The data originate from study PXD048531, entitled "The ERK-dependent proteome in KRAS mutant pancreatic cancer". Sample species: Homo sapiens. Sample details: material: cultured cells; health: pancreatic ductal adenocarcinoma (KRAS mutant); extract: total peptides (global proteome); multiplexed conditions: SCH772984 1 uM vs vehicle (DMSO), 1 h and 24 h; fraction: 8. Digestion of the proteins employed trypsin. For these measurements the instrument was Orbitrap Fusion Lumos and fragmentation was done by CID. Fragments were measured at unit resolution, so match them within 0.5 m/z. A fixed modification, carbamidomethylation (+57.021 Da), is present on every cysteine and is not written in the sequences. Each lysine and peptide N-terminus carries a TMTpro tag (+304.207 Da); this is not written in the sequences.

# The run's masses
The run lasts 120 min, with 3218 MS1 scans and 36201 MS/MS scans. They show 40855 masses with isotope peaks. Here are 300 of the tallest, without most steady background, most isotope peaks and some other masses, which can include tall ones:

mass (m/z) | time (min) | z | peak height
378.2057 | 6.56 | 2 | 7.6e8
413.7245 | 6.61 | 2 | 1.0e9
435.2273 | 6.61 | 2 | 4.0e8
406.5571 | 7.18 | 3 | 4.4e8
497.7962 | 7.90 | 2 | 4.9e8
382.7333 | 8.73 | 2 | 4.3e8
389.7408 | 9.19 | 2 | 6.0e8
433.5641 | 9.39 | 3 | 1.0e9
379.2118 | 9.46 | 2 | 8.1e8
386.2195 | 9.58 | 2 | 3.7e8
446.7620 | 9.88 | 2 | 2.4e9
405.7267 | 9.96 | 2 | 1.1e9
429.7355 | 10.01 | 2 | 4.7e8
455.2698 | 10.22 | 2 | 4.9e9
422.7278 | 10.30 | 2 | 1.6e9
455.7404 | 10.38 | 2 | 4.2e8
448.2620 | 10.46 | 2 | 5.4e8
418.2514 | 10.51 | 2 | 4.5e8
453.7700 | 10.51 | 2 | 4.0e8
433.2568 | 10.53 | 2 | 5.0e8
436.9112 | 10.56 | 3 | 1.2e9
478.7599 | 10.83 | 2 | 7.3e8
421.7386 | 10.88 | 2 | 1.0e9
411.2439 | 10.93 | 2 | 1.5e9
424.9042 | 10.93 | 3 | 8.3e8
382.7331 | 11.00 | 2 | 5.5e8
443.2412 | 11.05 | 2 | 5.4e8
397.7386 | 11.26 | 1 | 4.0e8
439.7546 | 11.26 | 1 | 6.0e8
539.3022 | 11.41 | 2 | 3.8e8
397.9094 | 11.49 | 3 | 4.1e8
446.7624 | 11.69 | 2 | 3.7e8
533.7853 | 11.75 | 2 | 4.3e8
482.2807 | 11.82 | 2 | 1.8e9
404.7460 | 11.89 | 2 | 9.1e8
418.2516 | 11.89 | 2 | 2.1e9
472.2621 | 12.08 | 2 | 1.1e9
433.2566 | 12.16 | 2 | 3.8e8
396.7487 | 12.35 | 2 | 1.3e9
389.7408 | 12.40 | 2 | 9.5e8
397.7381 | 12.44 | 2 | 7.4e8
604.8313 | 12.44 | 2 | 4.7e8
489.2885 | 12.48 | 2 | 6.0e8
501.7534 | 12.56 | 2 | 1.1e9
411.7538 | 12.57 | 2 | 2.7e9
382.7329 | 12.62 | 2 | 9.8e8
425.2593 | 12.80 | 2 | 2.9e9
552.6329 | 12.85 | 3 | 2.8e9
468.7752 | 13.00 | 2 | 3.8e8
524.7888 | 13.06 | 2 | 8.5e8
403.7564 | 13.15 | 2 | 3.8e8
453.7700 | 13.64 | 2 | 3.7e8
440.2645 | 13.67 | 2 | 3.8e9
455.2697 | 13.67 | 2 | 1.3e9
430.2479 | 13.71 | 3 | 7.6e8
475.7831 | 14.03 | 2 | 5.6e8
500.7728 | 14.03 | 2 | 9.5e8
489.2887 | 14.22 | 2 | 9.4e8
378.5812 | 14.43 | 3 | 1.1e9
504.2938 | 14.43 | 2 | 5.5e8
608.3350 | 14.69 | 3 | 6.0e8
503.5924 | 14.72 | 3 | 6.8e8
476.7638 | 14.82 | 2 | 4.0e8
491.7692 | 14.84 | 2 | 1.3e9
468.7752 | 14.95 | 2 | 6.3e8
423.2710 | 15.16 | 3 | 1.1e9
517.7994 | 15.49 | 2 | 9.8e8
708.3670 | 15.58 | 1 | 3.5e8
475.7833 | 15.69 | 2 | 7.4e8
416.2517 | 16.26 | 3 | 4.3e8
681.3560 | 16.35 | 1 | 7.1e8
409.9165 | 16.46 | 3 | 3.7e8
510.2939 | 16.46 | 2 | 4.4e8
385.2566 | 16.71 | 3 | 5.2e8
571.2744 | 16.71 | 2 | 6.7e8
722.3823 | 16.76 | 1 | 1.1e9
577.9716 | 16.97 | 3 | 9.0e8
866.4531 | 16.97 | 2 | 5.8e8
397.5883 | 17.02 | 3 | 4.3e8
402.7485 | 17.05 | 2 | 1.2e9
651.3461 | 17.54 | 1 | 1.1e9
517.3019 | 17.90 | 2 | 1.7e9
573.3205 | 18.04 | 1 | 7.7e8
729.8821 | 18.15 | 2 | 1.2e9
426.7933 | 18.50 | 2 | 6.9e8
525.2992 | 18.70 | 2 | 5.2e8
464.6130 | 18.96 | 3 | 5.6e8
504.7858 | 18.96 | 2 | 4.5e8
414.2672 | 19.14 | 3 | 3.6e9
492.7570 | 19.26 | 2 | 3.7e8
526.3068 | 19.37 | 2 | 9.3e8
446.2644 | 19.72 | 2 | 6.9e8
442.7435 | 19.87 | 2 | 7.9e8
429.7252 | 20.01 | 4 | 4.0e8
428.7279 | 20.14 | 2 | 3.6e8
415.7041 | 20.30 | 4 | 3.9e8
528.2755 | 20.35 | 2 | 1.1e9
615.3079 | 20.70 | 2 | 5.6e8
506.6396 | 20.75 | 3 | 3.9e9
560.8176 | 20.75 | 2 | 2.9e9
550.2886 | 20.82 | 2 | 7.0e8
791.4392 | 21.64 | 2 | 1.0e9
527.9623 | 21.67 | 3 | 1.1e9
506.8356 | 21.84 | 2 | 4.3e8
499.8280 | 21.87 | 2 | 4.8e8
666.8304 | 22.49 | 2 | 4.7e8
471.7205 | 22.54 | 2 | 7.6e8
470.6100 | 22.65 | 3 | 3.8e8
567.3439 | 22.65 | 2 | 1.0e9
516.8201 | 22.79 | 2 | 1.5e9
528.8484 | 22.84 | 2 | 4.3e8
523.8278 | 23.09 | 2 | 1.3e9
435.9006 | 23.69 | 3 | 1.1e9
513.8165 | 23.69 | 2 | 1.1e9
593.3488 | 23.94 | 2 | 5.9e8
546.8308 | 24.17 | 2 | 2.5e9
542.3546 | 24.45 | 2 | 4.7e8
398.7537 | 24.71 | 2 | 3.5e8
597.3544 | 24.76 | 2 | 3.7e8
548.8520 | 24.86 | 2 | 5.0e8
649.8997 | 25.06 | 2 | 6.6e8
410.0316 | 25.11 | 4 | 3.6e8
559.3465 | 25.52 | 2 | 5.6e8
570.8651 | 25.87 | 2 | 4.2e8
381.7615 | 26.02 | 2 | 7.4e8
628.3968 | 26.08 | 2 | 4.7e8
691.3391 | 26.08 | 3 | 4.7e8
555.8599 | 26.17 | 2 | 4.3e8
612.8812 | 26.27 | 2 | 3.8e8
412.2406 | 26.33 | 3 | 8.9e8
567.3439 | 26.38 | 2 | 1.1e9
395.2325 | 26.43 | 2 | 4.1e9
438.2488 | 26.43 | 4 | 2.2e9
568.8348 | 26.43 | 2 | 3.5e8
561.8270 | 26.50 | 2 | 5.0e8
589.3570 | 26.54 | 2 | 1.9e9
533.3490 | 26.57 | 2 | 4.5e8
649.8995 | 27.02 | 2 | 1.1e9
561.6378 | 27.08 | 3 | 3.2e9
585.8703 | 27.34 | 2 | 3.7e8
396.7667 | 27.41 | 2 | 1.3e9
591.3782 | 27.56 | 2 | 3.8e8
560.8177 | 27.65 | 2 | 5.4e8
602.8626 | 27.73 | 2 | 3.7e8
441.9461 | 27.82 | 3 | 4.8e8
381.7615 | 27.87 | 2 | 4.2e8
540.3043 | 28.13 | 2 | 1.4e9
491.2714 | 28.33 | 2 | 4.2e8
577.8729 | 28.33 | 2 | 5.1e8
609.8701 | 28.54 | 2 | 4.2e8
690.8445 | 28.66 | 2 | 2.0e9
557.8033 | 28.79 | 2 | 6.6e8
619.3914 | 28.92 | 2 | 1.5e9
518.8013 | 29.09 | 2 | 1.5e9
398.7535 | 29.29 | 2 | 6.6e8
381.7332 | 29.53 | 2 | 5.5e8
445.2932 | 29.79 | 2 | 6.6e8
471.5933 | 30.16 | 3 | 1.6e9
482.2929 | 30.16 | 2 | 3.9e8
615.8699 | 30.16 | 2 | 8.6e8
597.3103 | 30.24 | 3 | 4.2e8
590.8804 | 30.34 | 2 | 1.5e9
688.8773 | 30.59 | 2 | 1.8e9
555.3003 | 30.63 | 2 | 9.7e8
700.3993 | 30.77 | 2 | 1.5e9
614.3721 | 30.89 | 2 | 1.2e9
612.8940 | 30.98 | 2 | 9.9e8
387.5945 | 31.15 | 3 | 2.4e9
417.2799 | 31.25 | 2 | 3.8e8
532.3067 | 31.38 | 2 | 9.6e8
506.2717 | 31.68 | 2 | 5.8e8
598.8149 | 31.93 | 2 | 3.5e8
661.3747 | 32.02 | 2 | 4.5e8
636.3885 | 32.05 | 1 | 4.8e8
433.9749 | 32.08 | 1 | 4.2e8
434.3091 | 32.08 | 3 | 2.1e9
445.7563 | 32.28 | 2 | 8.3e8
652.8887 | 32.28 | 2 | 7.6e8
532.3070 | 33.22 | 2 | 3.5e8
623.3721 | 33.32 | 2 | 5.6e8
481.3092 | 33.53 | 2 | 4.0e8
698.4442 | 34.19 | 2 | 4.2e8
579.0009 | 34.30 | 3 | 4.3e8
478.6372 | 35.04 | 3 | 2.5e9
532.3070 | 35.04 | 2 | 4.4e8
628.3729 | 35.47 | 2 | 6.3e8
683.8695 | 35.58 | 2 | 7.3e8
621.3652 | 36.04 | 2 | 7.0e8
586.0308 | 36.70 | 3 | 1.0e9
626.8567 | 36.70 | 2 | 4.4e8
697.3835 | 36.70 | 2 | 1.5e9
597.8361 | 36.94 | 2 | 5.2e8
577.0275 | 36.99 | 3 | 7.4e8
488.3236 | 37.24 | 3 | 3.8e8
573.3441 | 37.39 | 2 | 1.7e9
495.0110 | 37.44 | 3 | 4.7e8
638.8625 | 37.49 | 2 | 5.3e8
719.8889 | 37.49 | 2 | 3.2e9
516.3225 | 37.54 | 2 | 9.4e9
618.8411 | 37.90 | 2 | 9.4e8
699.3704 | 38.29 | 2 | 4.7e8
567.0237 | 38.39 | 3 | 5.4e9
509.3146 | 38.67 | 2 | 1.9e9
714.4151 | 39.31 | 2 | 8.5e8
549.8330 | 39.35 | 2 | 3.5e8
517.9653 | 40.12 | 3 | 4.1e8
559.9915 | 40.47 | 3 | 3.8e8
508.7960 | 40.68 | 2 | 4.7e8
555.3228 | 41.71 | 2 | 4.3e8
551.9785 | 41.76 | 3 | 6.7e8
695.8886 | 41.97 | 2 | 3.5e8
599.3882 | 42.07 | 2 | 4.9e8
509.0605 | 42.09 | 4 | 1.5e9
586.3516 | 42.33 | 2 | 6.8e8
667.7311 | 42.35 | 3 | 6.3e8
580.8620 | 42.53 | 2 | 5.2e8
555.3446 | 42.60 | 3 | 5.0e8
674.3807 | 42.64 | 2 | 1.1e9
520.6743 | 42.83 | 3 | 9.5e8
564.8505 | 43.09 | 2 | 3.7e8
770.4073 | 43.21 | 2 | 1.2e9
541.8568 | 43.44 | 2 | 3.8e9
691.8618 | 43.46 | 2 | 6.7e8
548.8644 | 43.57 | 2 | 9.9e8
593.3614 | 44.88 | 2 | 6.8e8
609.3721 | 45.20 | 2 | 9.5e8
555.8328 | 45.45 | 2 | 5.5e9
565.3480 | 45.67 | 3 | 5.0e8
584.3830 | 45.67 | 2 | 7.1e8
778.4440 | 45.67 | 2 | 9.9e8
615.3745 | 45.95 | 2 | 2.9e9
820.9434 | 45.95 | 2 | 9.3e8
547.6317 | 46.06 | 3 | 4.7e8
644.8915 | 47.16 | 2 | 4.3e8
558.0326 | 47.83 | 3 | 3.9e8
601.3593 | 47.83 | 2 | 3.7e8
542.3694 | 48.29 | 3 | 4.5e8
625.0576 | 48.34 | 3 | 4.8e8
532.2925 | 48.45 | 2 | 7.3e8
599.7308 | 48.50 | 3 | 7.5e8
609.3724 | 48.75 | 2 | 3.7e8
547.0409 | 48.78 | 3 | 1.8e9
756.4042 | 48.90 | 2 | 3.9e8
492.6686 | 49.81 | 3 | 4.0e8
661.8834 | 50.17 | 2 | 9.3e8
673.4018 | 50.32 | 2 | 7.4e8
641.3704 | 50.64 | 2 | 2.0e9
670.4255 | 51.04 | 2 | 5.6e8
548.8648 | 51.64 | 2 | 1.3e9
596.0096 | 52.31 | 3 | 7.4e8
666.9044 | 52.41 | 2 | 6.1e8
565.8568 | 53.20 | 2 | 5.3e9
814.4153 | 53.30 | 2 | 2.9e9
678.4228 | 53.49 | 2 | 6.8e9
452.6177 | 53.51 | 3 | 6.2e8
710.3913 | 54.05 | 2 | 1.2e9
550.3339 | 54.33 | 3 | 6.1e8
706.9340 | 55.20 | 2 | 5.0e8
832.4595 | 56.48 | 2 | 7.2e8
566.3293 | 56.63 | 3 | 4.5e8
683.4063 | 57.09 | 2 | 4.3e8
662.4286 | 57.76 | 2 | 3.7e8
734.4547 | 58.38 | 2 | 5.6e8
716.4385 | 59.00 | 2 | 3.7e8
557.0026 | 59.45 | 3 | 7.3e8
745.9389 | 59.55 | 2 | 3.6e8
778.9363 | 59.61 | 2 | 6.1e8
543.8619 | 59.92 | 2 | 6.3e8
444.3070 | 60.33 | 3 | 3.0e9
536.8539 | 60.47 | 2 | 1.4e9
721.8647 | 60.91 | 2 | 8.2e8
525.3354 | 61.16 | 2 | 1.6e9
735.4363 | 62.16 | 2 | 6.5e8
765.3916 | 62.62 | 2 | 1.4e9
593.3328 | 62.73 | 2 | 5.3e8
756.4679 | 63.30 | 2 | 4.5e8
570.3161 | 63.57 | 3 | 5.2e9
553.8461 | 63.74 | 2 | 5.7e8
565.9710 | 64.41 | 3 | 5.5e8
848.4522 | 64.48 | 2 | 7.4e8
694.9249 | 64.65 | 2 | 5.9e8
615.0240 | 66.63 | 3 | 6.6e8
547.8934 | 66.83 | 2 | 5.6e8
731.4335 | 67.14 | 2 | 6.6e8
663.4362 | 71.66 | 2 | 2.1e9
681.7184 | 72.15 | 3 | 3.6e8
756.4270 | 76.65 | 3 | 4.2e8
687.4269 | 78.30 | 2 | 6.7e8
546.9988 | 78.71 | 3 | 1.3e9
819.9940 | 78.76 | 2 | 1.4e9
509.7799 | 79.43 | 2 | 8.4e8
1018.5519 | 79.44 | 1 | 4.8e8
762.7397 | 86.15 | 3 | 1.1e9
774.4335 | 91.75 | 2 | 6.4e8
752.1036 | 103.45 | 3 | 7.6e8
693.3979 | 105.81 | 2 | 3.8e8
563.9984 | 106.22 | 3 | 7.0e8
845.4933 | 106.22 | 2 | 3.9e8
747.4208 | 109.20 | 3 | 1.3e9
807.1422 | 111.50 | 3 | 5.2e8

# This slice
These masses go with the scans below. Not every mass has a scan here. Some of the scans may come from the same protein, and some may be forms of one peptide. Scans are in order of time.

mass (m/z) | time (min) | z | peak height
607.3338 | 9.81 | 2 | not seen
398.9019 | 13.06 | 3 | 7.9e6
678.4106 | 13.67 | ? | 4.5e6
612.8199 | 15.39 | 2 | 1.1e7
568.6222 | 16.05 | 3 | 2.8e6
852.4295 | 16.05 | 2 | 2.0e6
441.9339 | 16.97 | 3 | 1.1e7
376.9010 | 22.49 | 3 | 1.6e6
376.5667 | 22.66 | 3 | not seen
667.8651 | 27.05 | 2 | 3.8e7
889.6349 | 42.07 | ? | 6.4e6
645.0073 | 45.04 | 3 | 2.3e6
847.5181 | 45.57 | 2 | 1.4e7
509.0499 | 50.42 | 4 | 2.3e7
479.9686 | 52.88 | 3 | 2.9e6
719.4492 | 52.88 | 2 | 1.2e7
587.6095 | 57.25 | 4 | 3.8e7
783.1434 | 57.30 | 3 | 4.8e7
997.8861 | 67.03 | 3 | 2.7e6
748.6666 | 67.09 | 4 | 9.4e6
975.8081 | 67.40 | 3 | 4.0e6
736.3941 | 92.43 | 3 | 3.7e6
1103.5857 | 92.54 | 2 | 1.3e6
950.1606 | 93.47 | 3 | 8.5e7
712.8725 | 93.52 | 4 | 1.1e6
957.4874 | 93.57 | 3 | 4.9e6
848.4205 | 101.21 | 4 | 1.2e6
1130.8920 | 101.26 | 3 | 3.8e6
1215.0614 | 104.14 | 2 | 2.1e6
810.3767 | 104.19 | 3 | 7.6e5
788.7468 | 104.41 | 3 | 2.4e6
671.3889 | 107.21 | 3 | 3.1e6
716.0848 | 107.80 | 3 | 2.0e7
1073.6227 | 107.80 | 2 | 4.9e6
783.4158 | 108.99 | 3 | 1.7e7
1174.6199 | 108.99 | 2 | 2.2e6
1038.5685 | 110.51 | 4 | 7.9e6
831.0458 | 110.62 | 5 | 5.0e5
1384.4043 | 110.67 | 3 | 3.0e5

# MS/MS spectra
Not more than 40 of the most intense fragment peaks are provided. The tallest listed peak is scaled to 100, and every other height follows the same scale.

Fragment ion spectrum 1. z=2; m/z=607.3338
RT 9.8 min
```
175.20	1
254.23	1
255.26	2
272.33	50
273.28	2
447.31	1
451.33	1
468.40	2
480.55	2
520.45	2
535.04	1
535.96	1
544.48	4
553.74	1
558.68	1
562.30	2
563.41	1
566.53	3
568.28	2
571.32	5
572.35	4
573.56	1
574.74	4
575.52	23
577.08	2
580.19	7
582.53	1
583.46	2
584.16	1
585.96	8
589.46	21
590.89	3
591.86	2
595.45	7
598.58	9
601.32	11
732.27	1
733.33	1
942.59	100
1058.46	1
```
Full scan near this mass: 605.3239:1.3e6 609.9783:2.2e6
First choice: unknown

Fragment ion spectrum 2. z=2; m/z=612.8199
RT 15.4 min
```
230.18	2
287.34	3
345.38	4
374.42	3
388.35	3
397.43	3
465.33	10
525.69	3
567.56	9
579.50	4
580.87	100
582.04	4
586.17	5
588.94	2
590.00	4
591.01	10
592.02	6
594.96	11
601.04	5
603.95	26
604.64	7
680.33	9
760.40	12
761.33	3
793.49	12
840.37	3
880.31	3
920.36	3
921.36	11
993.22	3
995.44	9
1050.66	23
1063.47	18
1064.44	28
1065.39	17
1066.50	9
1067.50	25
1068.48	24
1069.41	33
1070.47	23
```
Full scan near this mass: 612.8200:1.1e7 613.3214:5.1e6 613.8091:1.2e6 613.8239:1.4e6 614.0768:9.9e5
First choice: CGGTLQER
Reliability: firm, 99%
Protein: Splicing regulator SDE2 (SDE2, Q6IQ49)
Fragment matches: parent-H2O^2 603.95, b(7) 1050.66, b(5) 793.49, y(7) 760.40, b(1) 465.33, b(4) 680.33, b(3) 579.50, y(7) M+1 761.33

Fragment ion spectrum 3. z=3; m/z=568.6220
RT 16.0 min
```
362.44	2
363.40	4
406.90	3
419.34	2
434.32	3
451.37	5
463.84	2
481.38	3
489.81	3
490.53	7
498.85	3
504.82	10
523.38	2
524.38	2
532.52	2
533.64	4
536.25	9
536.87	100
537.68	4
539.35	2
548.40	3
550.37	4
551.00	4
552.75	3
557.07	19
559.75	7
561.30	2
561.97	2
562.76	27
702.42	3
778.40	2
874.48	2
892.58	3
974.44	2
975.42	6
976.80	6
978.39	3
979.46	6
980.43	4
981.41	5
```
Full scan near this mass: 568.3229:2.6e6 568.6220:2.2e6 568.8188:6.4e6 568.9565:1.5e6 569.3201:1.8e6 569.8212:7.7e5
First choice: QESENSCNK
Reliability: firm, 99%
Protein: Protein PRRC2C (PRRC2C, Q9Y520)
Fragment matches: b(6) 979.46, y(1) 451.37, b(6) M+1 980.43, y(4)^2 406.90, y(2)-NH3 548.40, y(1)-NH3 434.32, b(5) 892.58, b(4) 778.40, y(5)^2 463.84, b(5)-H2O 874.48

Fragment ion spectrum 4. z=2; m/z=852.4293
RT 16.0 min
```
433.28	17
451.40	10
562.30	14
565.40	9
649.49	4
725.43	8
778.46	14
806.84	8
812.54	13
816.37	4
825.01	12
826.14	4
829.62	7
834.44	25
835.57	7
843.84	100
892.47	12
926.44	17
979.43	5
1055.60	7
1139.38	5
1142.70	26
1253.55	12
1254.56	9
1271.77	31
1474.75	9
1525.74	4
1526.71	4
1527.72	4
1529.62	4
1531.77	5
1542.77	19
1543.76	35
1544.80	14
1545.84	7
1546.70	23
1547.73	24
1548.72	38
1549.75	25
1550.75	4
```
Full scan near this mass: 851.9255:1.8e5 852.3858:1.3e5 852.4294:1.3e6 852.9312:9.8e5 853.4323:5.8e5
Same neutral mass as scan 3, in a different charge state and at about the same time. Shared peaks include scan 3's b(4), b(5), b(6) and y(1).
First choice: QESENSCNK
Reliability: firm, 99%
Protein: Protein PRRC2C (PRRC2C, Q9Y520)
Fragment matches: parent-H2O^2 843.84, y(8) 1271.77, y(7) 1142.70, y(5) 926.44, b(1) 433.28, b(2) 562.30, b(4) 778.46, y(4) 812.54, b(5) 892.47, b(8) 1253.55, y(1) 451.40, y(2) 565.40, y(3) 725.43, y(6) 1055.60, b(6) 979.43, b(3) 649.49

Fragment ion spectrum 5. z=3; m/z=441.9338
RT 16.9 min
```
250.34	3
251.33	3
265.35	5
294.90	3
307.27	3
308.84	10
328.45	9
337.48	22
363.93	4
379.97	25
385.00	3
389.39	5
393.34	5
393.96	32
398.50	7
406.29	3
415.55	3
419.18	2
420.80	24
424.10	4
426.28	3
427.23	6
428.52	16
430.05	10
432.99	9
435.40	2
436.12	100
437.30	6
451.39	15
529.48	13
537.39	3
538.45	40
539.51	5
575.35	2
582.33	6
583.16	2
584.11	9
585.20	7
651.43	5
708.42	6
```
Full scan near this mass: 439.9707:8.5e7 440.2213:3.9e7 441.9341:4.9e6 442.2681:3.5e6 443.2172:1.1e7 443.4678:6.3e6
First choice: SHSGLSK
Reliability: good, 90%
Other possibilities: SSHGLSK (speculative, 5%)
Protein: DnaJ homolog subfamily C member 17 (DNAJC17, Q9NVM6)
Fragment matches (first sequence): parent-H2O^3 436.12, y(2) 538.45, b(5)^2 393.96, b(4)^2 337.48, b(6)-H2O^2 428.52, y(1) 451.39, b(2) 529.48, b(3)^2 308.84, b(4)-H2O^2 328.45, y(5)^2 398.50, y(4) 708.42, y(2) M+1 539.51, y(3) 651.43

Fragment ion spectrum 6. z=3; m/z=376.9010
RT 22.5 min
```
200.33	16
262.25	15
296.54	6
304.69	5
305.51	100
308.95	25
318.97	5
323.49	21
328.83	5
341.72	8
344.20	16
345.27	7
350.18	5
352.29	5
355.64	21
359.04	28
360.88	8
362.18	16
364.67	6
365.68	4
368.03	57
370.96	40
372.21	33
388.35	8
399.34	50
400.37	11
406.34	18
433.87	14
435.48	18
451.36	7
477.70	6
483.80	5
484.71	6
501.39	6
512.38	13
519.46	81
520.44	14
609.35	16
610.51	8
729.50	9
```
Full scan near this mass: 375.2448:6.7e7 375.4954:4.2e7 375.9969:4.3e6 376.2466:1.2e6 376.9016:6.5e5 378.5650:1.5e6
First choice: TLPLHSR selected as M+1
Reliability: firm, 99%
Protein: Ubiquitin carboxyl-terminal hydrolase 54 (USP54, Q70EL1)
Fragment matches: y(5)^2 305.51, b(2) 519.46, y(3) 399.34, parent-H2O^3 370.96, b(3)^2 308.95, b(1) 406.34, y(5) 609.35, y(3)^2 200.33, y(6)^2 362.18, y(2) 262.25, b(2) M+1 520.44, b(5)^2 433.87, y(4) 512.38, y(3) M+1 400.37, b(4) 729.50, y(5) M+1 610.51, b(2)-H2O 501.39

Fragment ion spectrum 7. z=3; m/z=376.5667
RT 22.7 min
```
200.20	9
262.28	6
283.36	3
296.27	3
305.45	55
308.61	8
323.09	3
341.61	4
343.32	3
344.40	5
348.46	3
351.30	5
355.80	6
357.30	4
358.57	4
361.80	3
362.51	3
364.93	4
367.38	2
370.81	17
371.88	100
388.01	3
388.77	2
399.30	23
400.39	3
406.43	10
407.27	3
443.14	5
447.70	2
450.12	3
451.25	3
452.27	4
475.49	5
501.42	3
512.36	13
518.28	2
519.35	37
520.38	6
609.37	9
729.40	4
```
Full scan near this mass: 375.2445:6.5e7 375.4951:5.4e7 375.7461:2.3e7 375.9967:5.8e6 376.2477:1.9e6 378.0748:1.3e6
First choice: TLPLHSR
Reliability: firm, 99%
Protein: Ubiquitin carboxyl-terminal hydrolase 54 (USP54, Q70EL1)
Fragment matches: y(5)^2 305.45, b(2) 519.35, y(3) 399.30, parent-H2O^3 370.81, y(4) 512.36, b(1) 406.43, y(5) 609.37, y(3)^2 200.20, y(2) 262.28, b(2) M+1 520.38, b(4) 729.40, b(2)-H2O 501.42, y(6)^2 361.80, y(3) M+1 400.39, b(1) M+1 407.27

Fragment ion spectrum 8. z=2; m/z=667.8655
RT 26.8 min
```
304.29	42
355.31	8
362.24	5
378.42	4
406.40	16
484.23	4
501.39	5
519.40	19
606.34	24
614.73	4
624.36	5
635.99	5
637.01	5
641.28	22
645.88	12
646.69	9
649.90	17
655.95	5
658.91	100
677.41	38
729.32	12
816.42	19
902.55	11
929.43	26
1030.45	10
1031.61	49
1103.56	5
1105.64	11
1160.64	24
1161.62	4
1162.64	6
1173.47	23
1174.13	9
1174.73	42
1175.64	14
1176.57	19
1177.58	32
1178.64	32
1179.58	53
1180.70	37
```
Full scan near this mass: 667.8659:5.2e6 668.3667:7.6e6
First choice: TLSAPQEER
Reliability: firm, 99%
Protein: Protein PRRC2C (PRRC2C, Q9Y520)
Fragment matches: parent-H2O^2 658.91, b(7) 1031.61, y(2) 304.29, b(4) 677.41, y(8) 929.43, b(3) 606.34, b(8) 1160.64, y(5)-NH3 641.28, b(2) 519.40, y(7) 816.42, b(1) 406.40, y(6) 729.32, b(6) 902.55, b(2)-H2O 501.39, b(8) M+1 1161.62, a(1) 378.42

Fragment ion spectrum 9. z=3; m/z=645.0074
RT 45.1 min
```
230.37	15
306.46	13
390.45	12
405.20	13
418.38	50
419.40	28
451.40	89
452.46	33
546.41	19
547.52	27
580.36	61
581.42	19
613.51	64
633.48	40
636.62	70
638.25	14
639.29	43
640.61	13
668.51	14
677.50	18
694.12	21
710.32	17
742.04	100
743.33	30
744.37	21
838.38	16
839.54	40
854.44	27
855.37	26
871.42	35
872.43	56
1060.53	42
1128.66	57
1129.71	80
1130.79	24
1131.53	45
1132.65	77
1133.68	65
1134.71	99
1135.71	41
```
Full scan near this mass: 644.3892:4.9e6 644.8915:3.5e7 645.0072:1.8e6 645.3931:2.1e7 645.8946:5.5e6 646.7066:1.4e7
First choice: MVTETEETQEK
Reliability: good, 90%
Protein: Splicing regulator SDE2 (SDE2, Q6IQ49)
Fragment matches: b(10)^2 742.04, y(1) 451.40, b(3) 636.62, b(8)^2 613.51, y(2) 580.36, parent-H2O^3 639.29, y(1) M+1 452.46, y(2) M+1 581.42, b(9)^2 677.50, b(9)-H2O^2 668.51, y(8)-H2O^2 640.61, y(4)^2 405.20

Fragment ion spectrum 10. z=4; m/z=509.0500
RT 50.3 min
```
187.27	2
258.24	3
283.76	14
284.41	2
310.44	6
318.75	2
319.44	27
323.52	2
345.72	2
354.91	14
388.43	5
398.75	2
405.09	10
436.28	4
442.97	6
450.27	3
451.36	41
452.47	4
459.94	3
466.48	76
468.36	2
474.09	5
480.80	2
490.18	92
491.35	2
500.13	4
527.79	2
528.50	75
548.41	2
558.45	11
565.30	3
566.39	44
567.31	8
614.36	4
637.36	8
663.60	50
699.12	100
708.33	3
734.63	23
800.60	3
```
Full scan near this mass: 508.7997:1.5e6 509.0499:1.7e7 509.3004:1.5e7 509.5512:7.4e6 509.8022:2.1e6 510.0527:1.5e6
First choice: RHEQFIPIAADK
Reliability: firm, 99%
Protein: Protein PRRC2C (PRRC2C, Q9Y520)
Fragment matches: b(9)^2 699.12, b(10)^3 490.18, b(9)^3 466.48, b(11)^3 528.50, b(8)^2 663.60, y(2) 566.39, y(1) 451.36, y(3)^2 319.44, b(10)^2 734.63, y(4)^2 354.91, y(2)^2 283.76, b(6)^2 558.45, b(7)^3 405.09, y(3) 637.36, y(2) M+1 567.31, y(1) M+1 452.47, y(6)^2 459.94, y(4) 708.33, y(2)-H2O 548.41

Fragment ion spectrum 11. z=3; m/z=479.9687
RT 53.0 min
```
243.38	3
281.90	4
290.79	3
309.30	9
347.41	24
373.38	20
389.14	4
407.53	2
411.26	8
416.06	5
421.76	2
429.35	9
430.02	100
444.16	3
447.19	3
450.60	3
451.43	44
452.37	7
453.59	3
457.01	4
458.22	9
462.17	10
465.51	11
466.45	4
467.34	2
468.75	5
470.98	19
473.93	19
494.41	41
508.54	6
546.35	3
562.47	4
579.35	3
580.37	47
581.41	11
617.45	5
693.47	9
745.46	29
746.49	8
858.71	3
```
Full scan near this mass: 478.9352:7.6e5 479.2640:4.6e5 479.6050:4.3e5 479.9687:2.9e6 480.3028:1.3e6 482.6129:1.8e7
First choice: ALGAQIEK
Reliability: good, 95%
Protein: Splicing regulator SDE2 (SDE2, Q6IQ49)
Fragment matches: b(6)^2 430.02, y(2) 580.37, y(1) 451.43, b(7)^2 494.41, b(5) 745.46, y(3)^2 347.41, b(5)^2 373.38, parent-H2O^3 473.93, y(2) M+1 581.41, b(4)^2 309.30, y(3) 693.47, y(4)^2 411.26, b(5) M+1 746.49, y(1) M+1 452.37, b(4) 617.45, y(2)-H2O 562.47, y(2)^2 290.79, b(3) 546.35, b(6) 858.71

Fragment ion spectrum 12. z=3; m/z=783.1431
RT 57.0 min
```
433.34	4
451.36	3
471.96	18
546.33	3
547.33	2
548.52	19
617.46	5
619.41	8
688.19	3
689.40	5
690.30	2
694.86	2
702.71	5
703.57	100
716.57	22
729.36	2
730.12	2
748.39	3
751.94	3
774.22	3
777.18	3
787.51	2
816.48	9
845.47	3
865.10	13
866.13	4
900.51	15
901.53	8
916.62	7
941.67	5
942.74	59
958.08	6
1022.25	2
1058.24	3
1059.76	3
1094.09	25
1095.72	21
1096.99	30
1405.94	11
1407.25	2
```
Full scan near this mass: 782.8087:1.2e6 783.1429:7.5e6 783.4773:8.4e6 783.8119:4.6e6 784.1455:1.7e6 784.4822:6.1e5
First choice: QLAVAEGKPPEAPK
Reliability: firm, 99%
Protein: Methionine--tRNA ligase, cytoplasmic (MARS1, P56192)
Fragment matches: b(8)^2 703.57, y(6) 942.74, b(4) 716.57, y(2) 548.52, y(6)^2 471.96, b(12)^2 900.51, b(11)^2 865.10, b(8) 1405.94, y(10)^2 816.48, y(3) 619.41, b(6) 916.62, y(13)^2 958.08, b(3) 617.46, y(1) 451.36, b(2) 546.33, y(5) 845.47, b(9)^2 751.94, parent-H2O^3 777.18, y(7)^2 688.19, y(4) 748.39, b(5) 787.51

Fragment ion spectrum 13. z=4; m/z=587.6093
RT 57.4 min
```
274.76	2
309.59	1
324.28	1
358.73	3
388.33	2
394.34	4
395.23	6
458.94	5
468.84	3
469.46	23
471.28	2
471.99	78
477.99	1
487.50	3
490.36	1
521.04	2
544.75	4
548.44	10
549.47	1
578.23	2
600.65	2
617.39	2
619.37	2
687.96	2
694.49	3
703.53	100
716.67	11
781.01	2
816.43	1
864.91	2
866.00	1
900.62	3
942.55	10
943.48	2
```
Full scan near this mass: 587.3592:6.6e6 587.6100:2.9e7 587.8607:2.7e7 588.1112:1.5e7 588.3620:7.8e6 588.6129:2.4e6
The same neutral mass as scan 12, in a different charge state and at about the same time. The peaks in common include that scan's b(3), b(8)^2, b(12)^2, y(2), y(3), y(6) and y(6)^2.
First choice: QLAVAEGKPPEAPK
Reliability: firm, 99%
Protein: Methionine--tRNA ligase, cytoplasmic (MARS1, P56192)
Fragment matches: b(8)^2 703.53, y(6)^2 471.99, y(8)^2 716.67, y(2) 548.44, y(6) 942.55, y(10)^3 544.75, b(7)^2 487.50, b(12)^2 900.62, b(8)-H2O^2 694.49, b(4)^2 358.73, y(3) 619.37, y(6) M+1 943.48, y(9)^2 781.01, y(9)^3 521.04, y(2)^2 274.76, b(3) 617.39, y(2) M+1 549.47

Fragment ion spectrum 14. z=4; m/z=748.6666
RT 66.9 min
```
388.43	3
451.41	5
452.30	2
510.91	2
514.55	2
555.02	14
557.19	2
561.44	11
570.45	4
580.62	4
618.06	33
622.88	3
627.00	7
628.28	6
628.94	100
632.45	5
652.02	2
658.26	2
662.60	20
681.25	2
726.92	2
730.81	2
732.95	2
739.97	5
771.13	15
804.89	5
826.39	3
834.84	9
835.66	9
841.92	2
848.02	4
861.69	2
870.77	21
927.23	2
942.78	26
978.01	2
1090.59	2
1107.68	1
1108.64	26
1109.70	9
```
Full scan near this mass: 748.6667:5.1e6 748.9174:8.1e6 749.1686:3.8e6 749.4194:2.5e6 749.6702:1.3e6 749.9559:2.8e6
First choice: FPSTETATLAQKPSQDTEK
Reliability: firm, 99%
Protein: Protein PRRC2C (PRRC2C, Q9Y520)
Fragment matches: b(9)-H2O^2 618.06, y(7) 1108.64, b(12)^2 942.78, y(10)^2 870.77, b(10)^2 662.60, y(8)^2 771.13, y(7)^2 555.02, y(7) M+1 1109.70, y(9)^2 834.84, b(9)^2 627.00, y(1) 451.41, y(2) 580.62, y(7)-H2O 1090.59

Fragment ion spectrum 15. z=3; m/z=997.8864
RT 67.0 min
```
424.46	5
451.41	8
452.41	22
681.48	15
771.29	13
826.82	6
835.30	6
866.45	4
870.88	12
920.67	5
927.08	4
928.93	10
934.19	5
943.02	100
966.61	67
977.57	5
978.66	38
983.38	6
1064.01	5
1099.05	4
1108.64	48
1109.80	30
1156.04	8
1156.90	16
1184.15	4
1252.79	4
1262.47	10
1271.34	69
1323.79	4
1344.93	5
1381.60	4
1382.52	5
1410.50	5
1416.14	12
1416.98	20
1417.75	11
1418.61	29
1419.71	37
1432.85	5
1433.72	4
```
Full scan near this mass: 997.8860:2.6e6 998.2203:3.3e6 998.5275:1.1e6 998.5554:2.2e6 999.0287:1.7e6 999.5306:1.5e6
The same neutral mass as scan 14, at another charge and at about the same time. Recurring here: that scan's b(12)^2, y(1), y(7), y(8)^2, y(9)^2 and y(10)^2.
First choice: FPSTETATLAQKPSQDTEK
Reliability: firm, 99%
Protein: Protein PRRC2C (PRRC2C, Q9Y520)
Fragment matches: b(12)^2 943.02, y(7) 1108.64, y(7) M+1 1109.80, b(1) 452.41, y(3) 681.48, y(8)^2 771.29, y(10)^2 870.88, b(18)-H2O^2 or y(18)-NH3^2 1262.47, b(16)^2 1156.04, y(1) 451.41, y(9)^2 835.30, y(14)^2 1064.01, a(1) 424.46, y(12)^2 977.57, b(15)^2 1099.05, b(5) 866.45, b(10) 1323.79, b(9) 1252.79, y(11)^2 927.08

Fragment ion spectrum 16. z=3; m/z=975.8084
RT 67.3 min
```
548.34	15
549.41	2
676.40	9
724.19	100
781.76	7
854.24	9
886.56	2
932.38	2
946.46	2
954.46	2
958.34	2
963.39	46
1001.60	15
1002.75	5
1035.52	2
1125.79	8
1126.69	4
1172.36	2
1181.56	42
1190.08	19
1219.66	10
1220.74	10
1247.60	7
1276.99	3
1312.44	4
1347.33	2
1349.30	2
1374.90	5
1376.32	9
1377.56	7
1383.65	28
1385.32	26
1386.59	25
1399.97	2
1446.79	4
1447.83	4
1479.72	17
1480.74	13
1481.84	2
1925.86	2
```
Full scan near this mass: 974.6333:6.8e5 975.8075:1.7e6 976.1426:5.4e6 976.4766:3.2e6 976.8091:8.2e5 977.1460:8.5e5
First choice: QDQPIDFSEDARPSPCYQLAQR
Reliability: firm, 99%
Protein: Large ribosomal subunit protein mL38 (MRPL38, Q96DV4)
Fragment matches: y(12)^2 724.19, y(16)^2 963.39, b(10) 1479.72, b(2) 548.34, b(6) 1001.60, b(10) M+1 1480.74, y(10) 1219.66, b(12)^2 854.24, b(21)^2 1376.32, b(3) 676.40, y(19)^2 1125.79, y(13)^2 781.76, b(6) M+1 1002.75, b(20)^2 1312.44, y(12) M+1 1447.83, y(12) 1446.79, b(19)^2 1276.99, b(5) 886.56, y(8) 1035.52, b(2) M+1 549.41

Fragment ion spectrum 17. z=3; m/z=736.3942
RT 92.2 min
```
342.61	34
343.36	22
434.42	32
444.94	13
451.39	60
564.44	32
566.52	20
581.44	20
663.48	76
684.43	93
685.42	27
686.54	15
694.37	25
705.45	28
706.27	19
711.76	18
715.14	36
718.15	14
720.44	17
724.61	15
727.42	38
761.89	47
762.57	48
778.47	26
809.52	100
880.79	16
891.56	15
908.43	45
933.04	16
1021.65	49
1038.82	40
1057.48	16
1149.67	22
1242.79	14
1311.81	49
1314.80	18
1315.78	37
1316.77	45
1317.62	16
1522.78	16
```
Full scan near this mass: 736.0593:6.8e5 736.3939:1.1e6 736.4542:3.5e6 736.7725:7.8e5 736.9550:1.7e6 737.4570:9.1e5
First choice: VAEGQVTCPYLPPFPAR selected as M+1
Reliability: tentative, 60%
Protein: Large ribosomal subunit protein mL38 (MRPL38, Q96DV4), if the peptide is right
Fragment matches: y(6) 684.43, b(11)^2 761.89, b(10)^2 705.45, y(6) M+1 685.42, b(8) 1149.67, b(8)-H2O^2 566.52, y(9) 1057.48, b(11) 1522.78, b(6)^2 444.94

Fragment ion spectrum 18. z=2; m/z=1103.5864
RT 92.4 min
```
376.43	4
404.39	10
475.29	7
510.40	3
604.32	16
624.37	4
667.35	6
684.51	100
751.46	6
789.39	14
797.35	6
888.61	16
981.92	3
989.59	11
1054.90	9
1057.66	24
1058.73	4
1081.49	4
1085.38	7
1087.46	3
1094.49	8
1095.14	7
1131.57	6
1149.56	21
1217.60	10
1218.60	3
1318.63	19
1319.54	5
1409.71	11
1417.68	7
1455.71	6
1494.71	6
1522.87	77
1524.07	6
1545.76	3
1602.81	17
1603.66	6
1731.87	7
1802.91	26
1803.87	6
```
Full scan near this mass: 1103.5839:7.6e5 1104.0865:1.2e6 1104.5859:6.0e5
First choice: VAEGQVTCPYLPPFPAR
Reliability: firm, 99%
Protein: Large ribosomal subunit protein mL38 (MRPL38, Q96DV4)
Fragment matches: y(6) 684.51, b(11) 1522.87, y(16) 1802.91, y(9) 1057.66, b(8) 1149.56, y(11) 1318.63, y(14) 1602.81, b(6) 888.61, b(3) 604.32, b(5) 789.39, b(7) 989.59, b(10) 1409.71, y(10) 1217.60, b(1) 404.39, parent-H2O^2 1094.49, y(15) 1731.87, b(2) 475.29, y(12) 1417.68, b(8)-H2O 1131.57, a(11) 1494.71, y(6)-NH3 667.35, y(16) M+1 1803.87, y(7) 797.35, y(14) M+1 1603.66, y(11) M+1 1319.54, y(9) M+1 1058.73, a(1) 376.43, y(10) M+1 1218.60, y(13) 1545.76

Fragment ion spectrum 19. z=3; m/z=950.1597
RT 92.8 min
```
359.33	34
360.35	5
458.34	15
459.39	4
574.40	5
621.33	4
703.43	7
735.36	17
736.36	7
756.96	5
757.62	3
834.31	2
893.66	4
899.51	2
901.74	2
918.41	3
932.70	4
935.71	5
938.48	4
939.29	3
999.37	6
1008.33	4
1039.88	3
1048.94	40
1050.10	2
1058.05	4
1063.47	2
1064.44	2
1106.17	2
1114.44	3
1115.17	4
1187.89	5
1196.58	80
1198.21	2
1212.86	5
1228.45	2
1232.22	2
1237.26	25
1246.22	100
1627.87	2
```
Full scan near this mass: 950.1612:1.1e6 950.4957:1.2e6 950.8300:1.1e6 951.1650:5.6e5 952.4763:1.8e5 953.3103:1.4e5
First choice: GLVEPVDVVDNADGTQTVNYVPSR
Reliability: firm, 99%
Protein: Filamin-A (FLNA, P21333)
Fragment matches: b(20)^2 1196.58, b(18)-H2O^2 1048.94, y(3) 359.33, y(6) 735.36, y(4) 458.34, b(4) 703.43, y(6) M+1 736.36, b(12)^2 756.96, b(3) 574.40, b(9) 1212.86, y(3) M+1 360.35, b(17)^2 1008.33, b(15)^2 893.66, y(4) M+1 459.39, y(5) 621.33, b(18)^2 1058.05, b(6) 899.51, b(13) 1627.87

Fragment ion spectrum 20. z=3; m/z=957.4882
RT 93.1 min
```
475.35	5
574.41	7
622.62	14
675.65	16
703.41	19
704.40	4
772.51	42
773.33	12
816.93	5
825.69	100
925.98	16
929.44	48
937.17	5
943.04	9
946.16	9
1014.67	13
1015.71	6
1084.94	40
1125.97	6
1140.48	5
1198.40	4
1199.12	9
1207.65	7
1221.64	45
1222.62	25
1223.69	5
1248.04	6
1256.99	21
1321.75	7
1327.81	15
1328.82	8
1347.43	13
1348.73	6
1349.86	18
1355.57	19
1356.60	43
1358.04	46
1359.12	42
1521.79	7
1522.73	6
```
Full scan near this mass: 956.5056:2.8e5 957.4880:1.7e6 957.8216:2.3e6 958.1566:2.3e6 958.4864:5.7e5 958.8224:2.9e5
First choice: not identified

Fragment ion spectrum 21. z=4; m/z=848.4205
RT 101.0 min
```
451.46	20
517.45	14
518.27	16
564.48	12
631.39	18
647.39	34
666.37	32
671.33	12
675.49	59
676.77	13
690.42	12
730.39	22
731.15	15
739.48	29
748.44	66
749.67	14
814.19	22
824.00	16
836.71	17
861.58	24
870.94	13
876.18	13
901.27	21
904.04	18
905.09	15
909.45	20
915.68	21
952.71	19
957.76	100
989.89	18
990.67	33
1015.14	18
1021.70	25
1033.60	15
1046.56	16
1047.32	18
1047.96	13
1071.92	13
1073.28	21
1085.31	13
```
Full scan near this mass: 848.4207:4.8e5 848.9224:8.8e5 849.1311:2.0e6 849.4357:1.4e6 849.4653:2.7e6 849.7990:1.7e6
First choice: NLVSWESQTQPQVQVQDEEITEDDLR
Reliability: good, 90%
Protein: Syntaxin-7 (STX7, O15400)
Fragment matches: y(16)^2 957.76, y(6) 748.44, b(9)^2 675.49, y(5) 647.39, y(8) 990.67, y(17)^2 1021.70, y(7) 861.58, y(6)-H2O 730.39, b(15)^2 1015.14, b(3) 631.39, y(4) 518.27, b(6) 1033.60

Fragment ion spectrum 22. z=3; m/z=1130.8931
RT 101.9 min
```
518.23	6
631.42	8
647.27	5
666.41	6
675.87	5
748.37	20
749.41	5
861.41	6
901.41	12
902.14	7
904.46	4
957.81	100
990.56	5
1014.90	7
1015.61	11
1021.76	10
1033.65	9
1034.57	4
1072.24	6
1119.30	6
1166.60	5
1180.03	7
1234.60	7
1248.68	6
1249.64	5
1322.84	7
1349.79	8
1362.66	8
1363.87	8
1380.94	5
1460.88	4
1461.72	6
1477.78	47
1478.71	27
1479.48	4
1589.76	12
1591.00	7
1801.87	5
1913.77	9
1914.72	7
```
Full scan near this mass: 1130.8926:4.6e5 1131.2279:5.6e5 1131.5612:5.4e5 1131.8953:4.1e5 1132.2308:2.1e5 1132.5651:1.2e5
Same neutral mass as scan 21, in a different charge state. The peaks in common include that scan's b(6), y(4), y(5), y(6), y(7), y(8), y(16)^2 and y(17)^2.
First choice: NLVSWESQTQPQVQVQDEEITEDDLR
Reliability: firm, 99%
Protein: Syntaxin-7 (STX7, O15400)
Fragment matches: y(16)^2 957.81, b(10) 1477.78, b(10) M+1 1478.71, y(6) 748.37, y(13) 1589.76, b(13)^2 901.41, b(6)-H2O 1015.61, y(17)^2 1021.76, y(16) 1913.77, b(6) 1033.65, y(11) 1362.66, b(3) 631.42, b(9) 1349.79, y(16) M+1 1914.72, y(20)^2 1180.03, y(10) 1234.60, y(18)^2 1072.24, y(7) 861.41, y(4) 518.23, y(12) 1461.72, b(8) 1248.68, y(8) 990.56, y(6) M+1 749.41, b(13) 1801.87, b(8) M+1 1249.64, y(5) 647.27, y(23)^2 1380.94, b(6) M+1 1034.57, b(5) 904.46, b(10)-NH3 1460.88

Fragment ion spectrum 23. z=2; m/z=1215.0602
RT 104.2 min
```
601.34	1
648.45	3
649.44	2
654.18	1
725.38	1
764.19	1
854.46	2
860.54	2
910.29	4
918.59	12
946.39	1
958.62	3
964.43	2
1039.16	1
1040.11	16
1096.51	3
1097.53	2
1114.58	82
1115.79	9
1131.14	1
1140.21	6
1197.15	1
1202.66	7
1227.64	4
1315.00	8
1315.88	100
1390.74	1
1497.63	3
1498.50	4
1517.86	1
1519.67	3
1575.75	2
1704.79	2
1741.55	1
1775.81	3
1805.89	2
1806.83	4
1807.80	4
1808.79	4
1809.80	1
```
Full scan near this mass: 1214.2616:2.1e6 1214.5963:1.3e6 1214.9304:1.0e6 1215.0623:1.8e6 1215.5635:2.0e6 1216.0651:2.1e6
First choice: DGSCSVEYIPYEAGTYSLN
Reliability: good, 90%
Protein: Filamin-A (FLNA, P21333)
Fragment matches: b(9) 1315.88, y(10) 1114.58, b(8) 1202.66, b(6) 910.29, y(11) 1227.64, b(13) 1775.81, y(10)-H2O 1096.51, y(13) 1519.67, b(11) 1575.75, b(12) 1704.79, y(8) 854.46, y(7) 725.38

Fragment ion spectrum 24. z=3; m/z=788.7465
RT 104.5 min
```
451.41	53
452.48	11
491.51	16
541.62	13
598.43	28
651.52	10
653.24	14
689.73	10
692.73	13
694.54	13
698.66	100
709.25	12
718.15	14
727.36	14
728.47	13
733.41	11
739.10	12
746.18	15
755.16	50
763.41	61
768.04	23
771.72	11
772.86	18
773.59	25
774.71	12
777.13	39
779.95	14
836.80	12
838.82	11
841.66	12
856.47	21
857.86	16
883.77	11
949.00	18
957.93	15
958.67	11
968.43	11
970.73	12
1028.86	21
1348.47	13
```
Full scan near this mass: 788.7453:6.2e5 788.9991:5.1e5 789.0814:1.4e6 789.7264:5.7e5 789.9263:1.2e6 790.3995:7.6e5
First choice: CSDSTLLSNLLEEM[Oxidation]K
Reliability: firm, 99%
Protein: AP-3 complex subunit delta-1 (AP3D1, O14617)
Fragment matches: b(10)^2 698.66, y(1) 451.41, b(11)^2 755.16, y(2) 598.43, y(4) 856.47, b(14)^2 957.93, b(11)-H2O^2 746.18, y(3) 727.36, b(7)^2 541.62, y(1) M+1 452.48, b(6) 968.43

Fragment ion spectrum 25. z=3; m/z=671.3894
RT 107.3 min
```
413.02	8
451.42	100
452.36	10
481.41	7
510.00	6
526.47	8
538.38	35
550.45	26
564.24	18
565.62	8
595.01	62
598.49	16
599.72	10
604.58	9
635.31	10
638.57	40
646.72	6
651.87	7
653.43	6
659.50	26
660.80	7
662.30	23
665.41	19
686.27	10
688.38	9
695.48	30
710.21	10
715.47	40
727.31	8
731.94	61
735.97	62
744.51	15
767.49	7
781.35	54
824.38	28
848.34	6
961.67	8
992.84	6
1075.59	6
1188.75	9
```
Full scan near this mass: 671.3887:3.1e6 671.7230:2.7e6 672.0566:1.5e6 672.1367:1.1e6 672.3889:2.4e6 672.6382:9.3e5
First choice: MLAEVLGGINCVK
Reliability: firm, 99%
Protein: FAST kinase domain-containing protein 1, mitochondrial (FASTKD1, Q53R41)
Fragment matches: y(1) 451.42, b(9)^2 595.01, b(11)^2 731.94, b(12)^2 781.35, b(8)^2 538.38, y(4) 824.38, y(2) 550.45, parent-H2O^3 665.41, y(1) M+1 452.36, b(9) 1188.75, b(6) 961.67, y(4)^2 413.02, y(7)^2 526.47, b(10)^2 651.87, b(6)^2 481.41, b(8) 1075.59, b(7)^2 510.00, b(5) 848.34

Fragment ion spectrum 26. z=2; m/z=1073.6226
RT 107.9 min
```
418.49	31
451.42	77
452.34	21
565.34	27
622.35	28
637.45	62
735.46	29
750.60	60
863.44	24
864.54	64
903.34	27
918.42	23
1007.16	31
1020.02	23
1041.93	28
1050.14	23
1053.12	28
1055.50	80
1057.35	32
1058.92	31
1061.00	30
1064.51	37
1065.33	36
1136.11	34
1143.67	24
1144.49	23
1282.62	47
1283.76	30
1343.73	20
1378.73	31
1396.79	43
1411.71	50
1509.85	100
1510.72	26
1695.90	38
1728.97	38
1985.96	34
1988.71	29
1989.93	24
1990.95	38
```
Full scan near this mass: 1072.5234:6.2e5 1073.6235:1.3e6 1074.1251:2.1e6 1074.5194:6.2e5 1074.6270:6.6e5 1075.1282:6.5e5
First choice: LFGIESSSGTILWK
Reliability: firm, 99%
Protein: ER membrane protein complex subunit 1 (EMC1, Q8N766)
Fragment matches: b(12) 1509.85, y(1) 451.42, b(5) 864.54, y(2) 637.45, y(3) 750.60, y(10) 1411.71, y(9) 1282.62, b(11) 1396.79, y(13) 1728.97, b(13) 1695.90, parent-H2O^2 1064.51, b(11)-H2O 1378.73, b(1) 418.49, b(4) 735.46, b(3) 622.35, b(2) 565.34, b(12) M+1 1510.72, y(4) 863.44, y(1) M+1 452.34

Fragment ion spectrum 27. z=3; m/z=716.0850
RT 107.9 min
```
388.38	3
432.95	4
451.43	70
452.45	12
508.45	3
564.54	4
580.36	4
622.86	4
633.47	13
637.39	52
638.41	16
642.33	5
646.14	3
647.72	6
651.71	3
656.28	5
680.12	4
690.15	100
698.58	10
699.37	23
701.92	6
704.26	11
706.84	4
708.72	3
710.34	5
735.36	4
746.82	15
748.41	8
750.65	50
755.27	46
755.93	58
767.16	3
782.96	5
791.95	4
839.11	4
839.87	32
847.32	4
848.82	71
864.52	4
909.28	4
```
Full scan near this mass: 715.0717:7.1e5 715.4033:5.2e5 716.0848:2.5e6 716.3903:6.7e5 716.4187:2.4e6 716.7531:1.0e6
Same neutral mass as scan 26, at another charge and at about the same time. Shared peaks include scan 26's b(5), y(1), y(2) and y(3).
First choice: LFGIESSSGTILWK
Reliability: good, 90%
Protein: ER membrane protein complex subunit 1 (EMC1, Q8N766)
Fragment matches: b(11)-H2O^2 690.15, b(13)^2 848.82, y(1) 451.43, b(12)^2 755.93, y(2) 637.39, y(3) 750.65, b(11)^2 699.37, y(2) M+1 638.41, y(1) M+1 452.45, b(5) 864.52

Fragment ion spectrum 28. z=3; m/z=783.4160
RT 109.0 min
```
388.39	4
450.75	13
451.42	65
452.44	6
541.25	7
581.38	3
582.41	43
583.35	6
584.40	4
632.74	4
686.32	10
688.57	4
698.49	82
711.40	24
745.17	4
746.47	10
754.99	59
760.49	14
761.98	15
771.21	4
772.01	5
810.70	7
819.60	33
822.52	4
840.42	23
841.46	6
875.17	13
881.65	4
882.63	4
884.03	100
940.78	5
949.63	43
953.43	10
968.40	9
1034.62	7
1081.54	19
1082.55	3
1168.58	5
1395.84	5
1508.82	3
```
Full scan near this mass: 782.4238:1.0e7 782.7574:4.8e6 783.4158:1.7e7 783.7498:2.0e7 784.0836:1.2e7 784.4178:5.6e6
Relative to scan 24, the neutral mass is about 15.99 Da lighter. The peaks in common include that scan's b(6), b(7)^2, b(10)^2, b(11)^2 and y(1). Shifted by that mass, divided by the ion's charge: scan 24's b(14)^2 to 949.63, y(2) to 582.41, y(3) to 711.40, y(4) to 840.42.
First choice: CSDSTLLSNLLEEMK
Reliability: firm, 99%
Protein: AP-3 complex subunit delta-1 (AP3D1, O14617)
Fragment matches: b(13)^2 884.03, b(10)^2 698.49, y(1) 451.42, b(11)^2 754.99, b(14)^2 949.63, y(2) 582.41, b(12)^2 819.60, y(3) 711.40, y(4) 840.42, b(7) 1081.54, b(13)-H2O^2 875.17, y(5) 953.43, b(6) 968.40, b(7)^2 541.25, b(12)-H2O^2 810.70, y(1) M+1 452.44, y(2) M+1 583.35, b(8) 1168.58, b(10) 1395.84, b(9)-H2O^2 632.74, y(4)-H2O 822.52, b(11) 1508.82, b(7) M+1 1082.55

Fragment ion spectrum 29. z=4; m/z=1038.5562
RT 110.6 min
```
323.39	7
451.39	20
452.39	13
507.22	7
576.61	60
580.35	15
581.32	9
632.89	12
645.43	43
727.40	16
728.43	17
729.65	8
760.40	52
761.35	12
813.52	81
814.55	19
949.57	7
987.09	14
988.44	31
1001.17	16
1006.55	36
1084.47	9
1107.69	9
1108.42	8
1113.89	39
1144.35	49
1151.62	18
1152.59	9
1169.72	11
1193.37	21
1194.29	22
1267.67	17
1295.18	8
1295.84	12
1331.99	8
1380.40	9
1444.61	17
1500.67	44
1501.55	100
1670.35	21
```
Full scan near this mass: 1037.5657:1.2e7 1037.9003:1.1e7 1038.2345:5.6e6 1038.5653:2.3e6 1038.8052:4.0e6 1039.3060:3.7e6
First choice: AGEVVPPAMYQFSQYVCQQTGLQIPQLPAPPK
Reliability: tentative, 60%
Protein: MICOS complex subunit MIC13 (MICOS13, Q5XKP0), if the peptide is right
Fragment matches: y(5) 813.52, y(8)^2 576.61, b(5) 760.40, b(24)^2 1500.67, y(3) 645.43, b(27)^2 1670.35, y(1) 451.39, y(5) M+1 814.55, y(8) 1151.62, b(23)^2 1444.61, b(15)^2 987.09, b(5) M+1 761.35, y(9)^2 632.89, b(22)^2 1380.40, b(17)-H2O^2 1107.69, y(8) M+1 1152.59, b(20)^2 1295.18, b(17)-NH3^2 1108.42, y(3)^2 323.39

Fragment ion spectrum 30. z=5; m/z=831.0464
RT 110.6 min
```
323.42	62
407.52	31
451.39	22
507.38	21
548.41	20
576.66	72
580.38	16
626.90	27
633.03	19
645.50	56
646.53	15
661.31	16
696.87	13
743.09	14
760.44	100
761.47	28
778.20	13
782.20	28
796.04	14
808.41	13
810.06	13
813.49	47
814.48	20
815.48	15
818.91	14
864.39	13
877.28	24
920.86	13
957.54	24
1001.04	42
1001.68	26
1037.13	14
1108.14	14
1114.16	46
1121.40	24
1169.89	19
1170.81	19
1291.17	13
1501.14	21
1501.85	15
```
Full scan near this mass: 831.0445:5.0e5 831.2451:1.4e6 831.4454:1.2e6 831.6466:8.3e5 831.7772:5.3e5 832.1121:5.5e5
First choice: AGEVVPPAMYQFSQYVCQQTGLQIPQLPAPPK
Reliability: good, 90%
Protein: MICOS complex subunit MIC13 (MICOS13, Q5XKP0)
Fragment matches: b(5) 760.44, y(8)^2 576.66, y(3)^2 323.42, y(3) 645.50, y(5) 813.49, y(5)^2 407.52, y(12)^2 782.20, b(5) M+1 761.47, y(1) 451.39, b(24)^2 1501.14, y(2) 548.41, y(5) M+1 814.48, y(9)^2 633.03, b(4) 661.31, y(3) M+1 646.53, y(10)^2 696.87

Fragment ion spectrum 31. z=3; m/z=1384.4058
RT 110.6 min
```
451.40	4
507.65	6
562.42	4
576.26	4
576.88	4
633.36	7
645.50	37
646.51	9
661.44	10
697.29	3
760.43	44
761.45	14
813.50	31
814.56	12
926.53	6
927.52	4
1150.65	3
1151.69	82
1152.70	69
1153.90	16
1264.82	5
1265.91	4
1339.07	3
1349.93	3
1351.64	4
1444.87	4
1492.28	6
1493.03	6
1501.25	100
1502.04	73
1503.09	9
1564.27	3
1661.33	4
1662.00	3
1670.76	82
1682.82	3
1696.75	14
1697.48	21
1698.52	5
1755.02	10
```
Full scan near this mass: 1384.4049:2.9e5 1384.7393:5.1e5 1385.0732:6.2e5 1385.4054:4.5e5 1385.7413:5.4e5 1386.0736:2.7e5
The same neutral mass as scan 30, at another charge and at about the same time. Shared peaks include that scan's b(4), b(5), y(1), y(3) and y(5).
First choice: AGEVVPPAMYQFSQYVCQQTGLQIPQLPAPPK
Reliability: good, 90%
Protein: MICOS complex subunit MIC13 (MICOS13, Q5XKP0)
Fragment matches: y(8) 1151.69, y(8) M+1 1152.70, b(5) 760.43, y(3) 645.50, y(5) 813.50, b(5) M+1 761.45, y(27)^2 1696.75, y(5) M+1 814.56, b(4) 661.44, y(3) M+1 646.51, y(9) 1264.82, y(1) 451.40, y(9) M+1 1265.91, b(3) 562.42, y(24)^2 1564.27

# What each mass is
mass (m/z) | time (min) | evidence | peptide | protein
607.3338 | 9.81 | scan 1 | unassigned | -
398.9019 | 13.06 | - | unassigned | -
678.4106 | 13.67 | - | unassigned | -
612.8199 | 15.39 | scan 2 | CGGTLQER | SDE2
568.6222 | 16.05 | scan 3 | QESENSCNK | PRRC2C
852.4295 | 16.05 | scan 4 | QESENSCNK | PRRC2C
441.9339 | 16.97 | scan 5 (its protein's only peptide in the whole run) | SHSGLSK | DNAJC17 (rests on one peptide)
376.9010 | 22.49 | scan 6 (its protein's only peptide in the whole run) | TLPLHSR selected as M+1 | USP54 (rests on one peptide)
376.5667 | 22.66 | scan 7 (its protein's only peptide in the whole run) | TLPLHSR | USP54 (rests on one peptide)
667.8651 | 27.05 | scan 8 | TLSAPQEER | PRRC2C
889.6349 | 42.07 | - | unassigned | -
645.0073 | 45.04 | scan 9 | MVTETEETQEK | SDE2
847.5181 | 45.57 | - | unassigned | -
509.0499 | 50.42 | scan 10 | RHEQFIPIAADK | PRRC2C
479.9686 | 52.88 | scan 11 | ALGAQIEK | SDE2
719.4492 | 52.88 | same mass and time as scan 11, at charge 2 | ALGAQIEK | SDE2
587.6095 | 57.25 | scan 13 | QLAVAEGKPPEAPK | MARS1
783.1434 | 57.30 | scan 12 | QLAVAEGKPPEAPK | MARS1
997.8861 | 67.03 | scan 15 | FPSTETATLAQKPSQDTEK | PRRC2C
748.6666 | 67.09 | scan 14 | FPSTETATLAQKPSQDTEK | PRRC2C
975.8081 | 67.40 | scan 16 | QDQPIDFSEDARPSPCYQLAQR | MRPL38
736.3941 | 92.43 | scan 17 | VAEGQVTCPYLPPFPAR selected as M+1 (uncertain) | MRPL38, if the peptide is right
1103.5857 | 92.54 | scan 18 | VAEGQVTCPYLPPFPAR | MRPL38
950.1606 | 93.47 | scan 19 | GLVEPVDVVDNADGTQTVNYVPSR | FLNA
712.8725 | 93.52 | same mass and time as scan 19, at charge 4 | GLVEPVDVVDNADGTQTVNYVPSR | FLNA
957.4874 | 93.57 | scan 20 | unassigned | -
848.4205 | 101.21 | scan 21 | NLVSWESQTQPQVQVQDEEITEDDLR | STX7
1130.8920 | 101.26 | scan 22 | NLVSWESQTQPQVQVQDEEITEDDLR | STX7
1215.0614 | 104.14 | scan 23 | DGSCSVEYIPYEAGTYSLN | FLNA
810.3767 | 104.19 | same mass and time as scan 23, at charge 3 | DGSCSVEYIPYEAGTYSLN | FLNA
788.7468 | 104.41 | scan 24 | CSDSTLLSNLLEEM[Oxidation]K | AP3D1
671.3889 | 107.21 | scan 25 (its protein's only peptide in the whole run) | MLAEVLGGINCVK | FASTKD1 (rests on one peptide)
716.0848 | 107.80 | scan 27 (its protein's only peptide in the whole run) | LFGIESSSGTILWK | EMC1 (rests on one peptide)
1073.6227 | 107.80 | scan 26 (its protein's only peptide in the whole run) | LFGIESSSGTILWK | EMC1 (rests on one peptide)
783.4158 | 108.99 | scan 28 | CSDSTLLSNLLEEMK | AP3D1
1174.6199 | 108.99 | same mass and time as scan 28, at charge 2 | CSDSTLLSNLLEEMK | AP3D1
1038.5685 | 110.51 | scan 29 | AGEVVPPAMYQFSQYVCQQTGLQIPQLPAPPK (uncertain) | MICOS13, if the peptide is right
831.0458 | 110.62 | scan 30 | AGEVVPPAMYQFSQYVCQQTGLQIPQLPAPPK | MICOS13
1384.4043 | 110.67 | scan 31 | AGEVVPPAMYQFSQYVCQQTGLQIPQLPAPPK | MICOS13

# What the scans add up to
- Scans 2, 9 and 11: 3 peptides of Splicing regulator SDE2 (SDE2, Q6IQ49). These scans cover residues 87-94, 312-322 and 415-422 of its 451 residues.
- Scans 3, 4, 8, 10, 14 and 15: 4 peptides of Protein PRRC2C (PRRC2C, Q9Y520). These scans cover residues 614-622, 903-911, 1087-1105 and 1393-1404 of its 2896 residues.
- Scans 16 and 18: 2 peptides of Large ribosomal subunit protein mL38 (MRPL38, Q96DV4). These scans cover residues 245-261 and 275-296 of its 380 residues. Scan 17 may belong here too.
- Scans 19 and 23: 2 peptides of Filamin-A (FLNA, P21333). These scans cover residues 1407-1425 and 1492-1515 of its 2647 residues.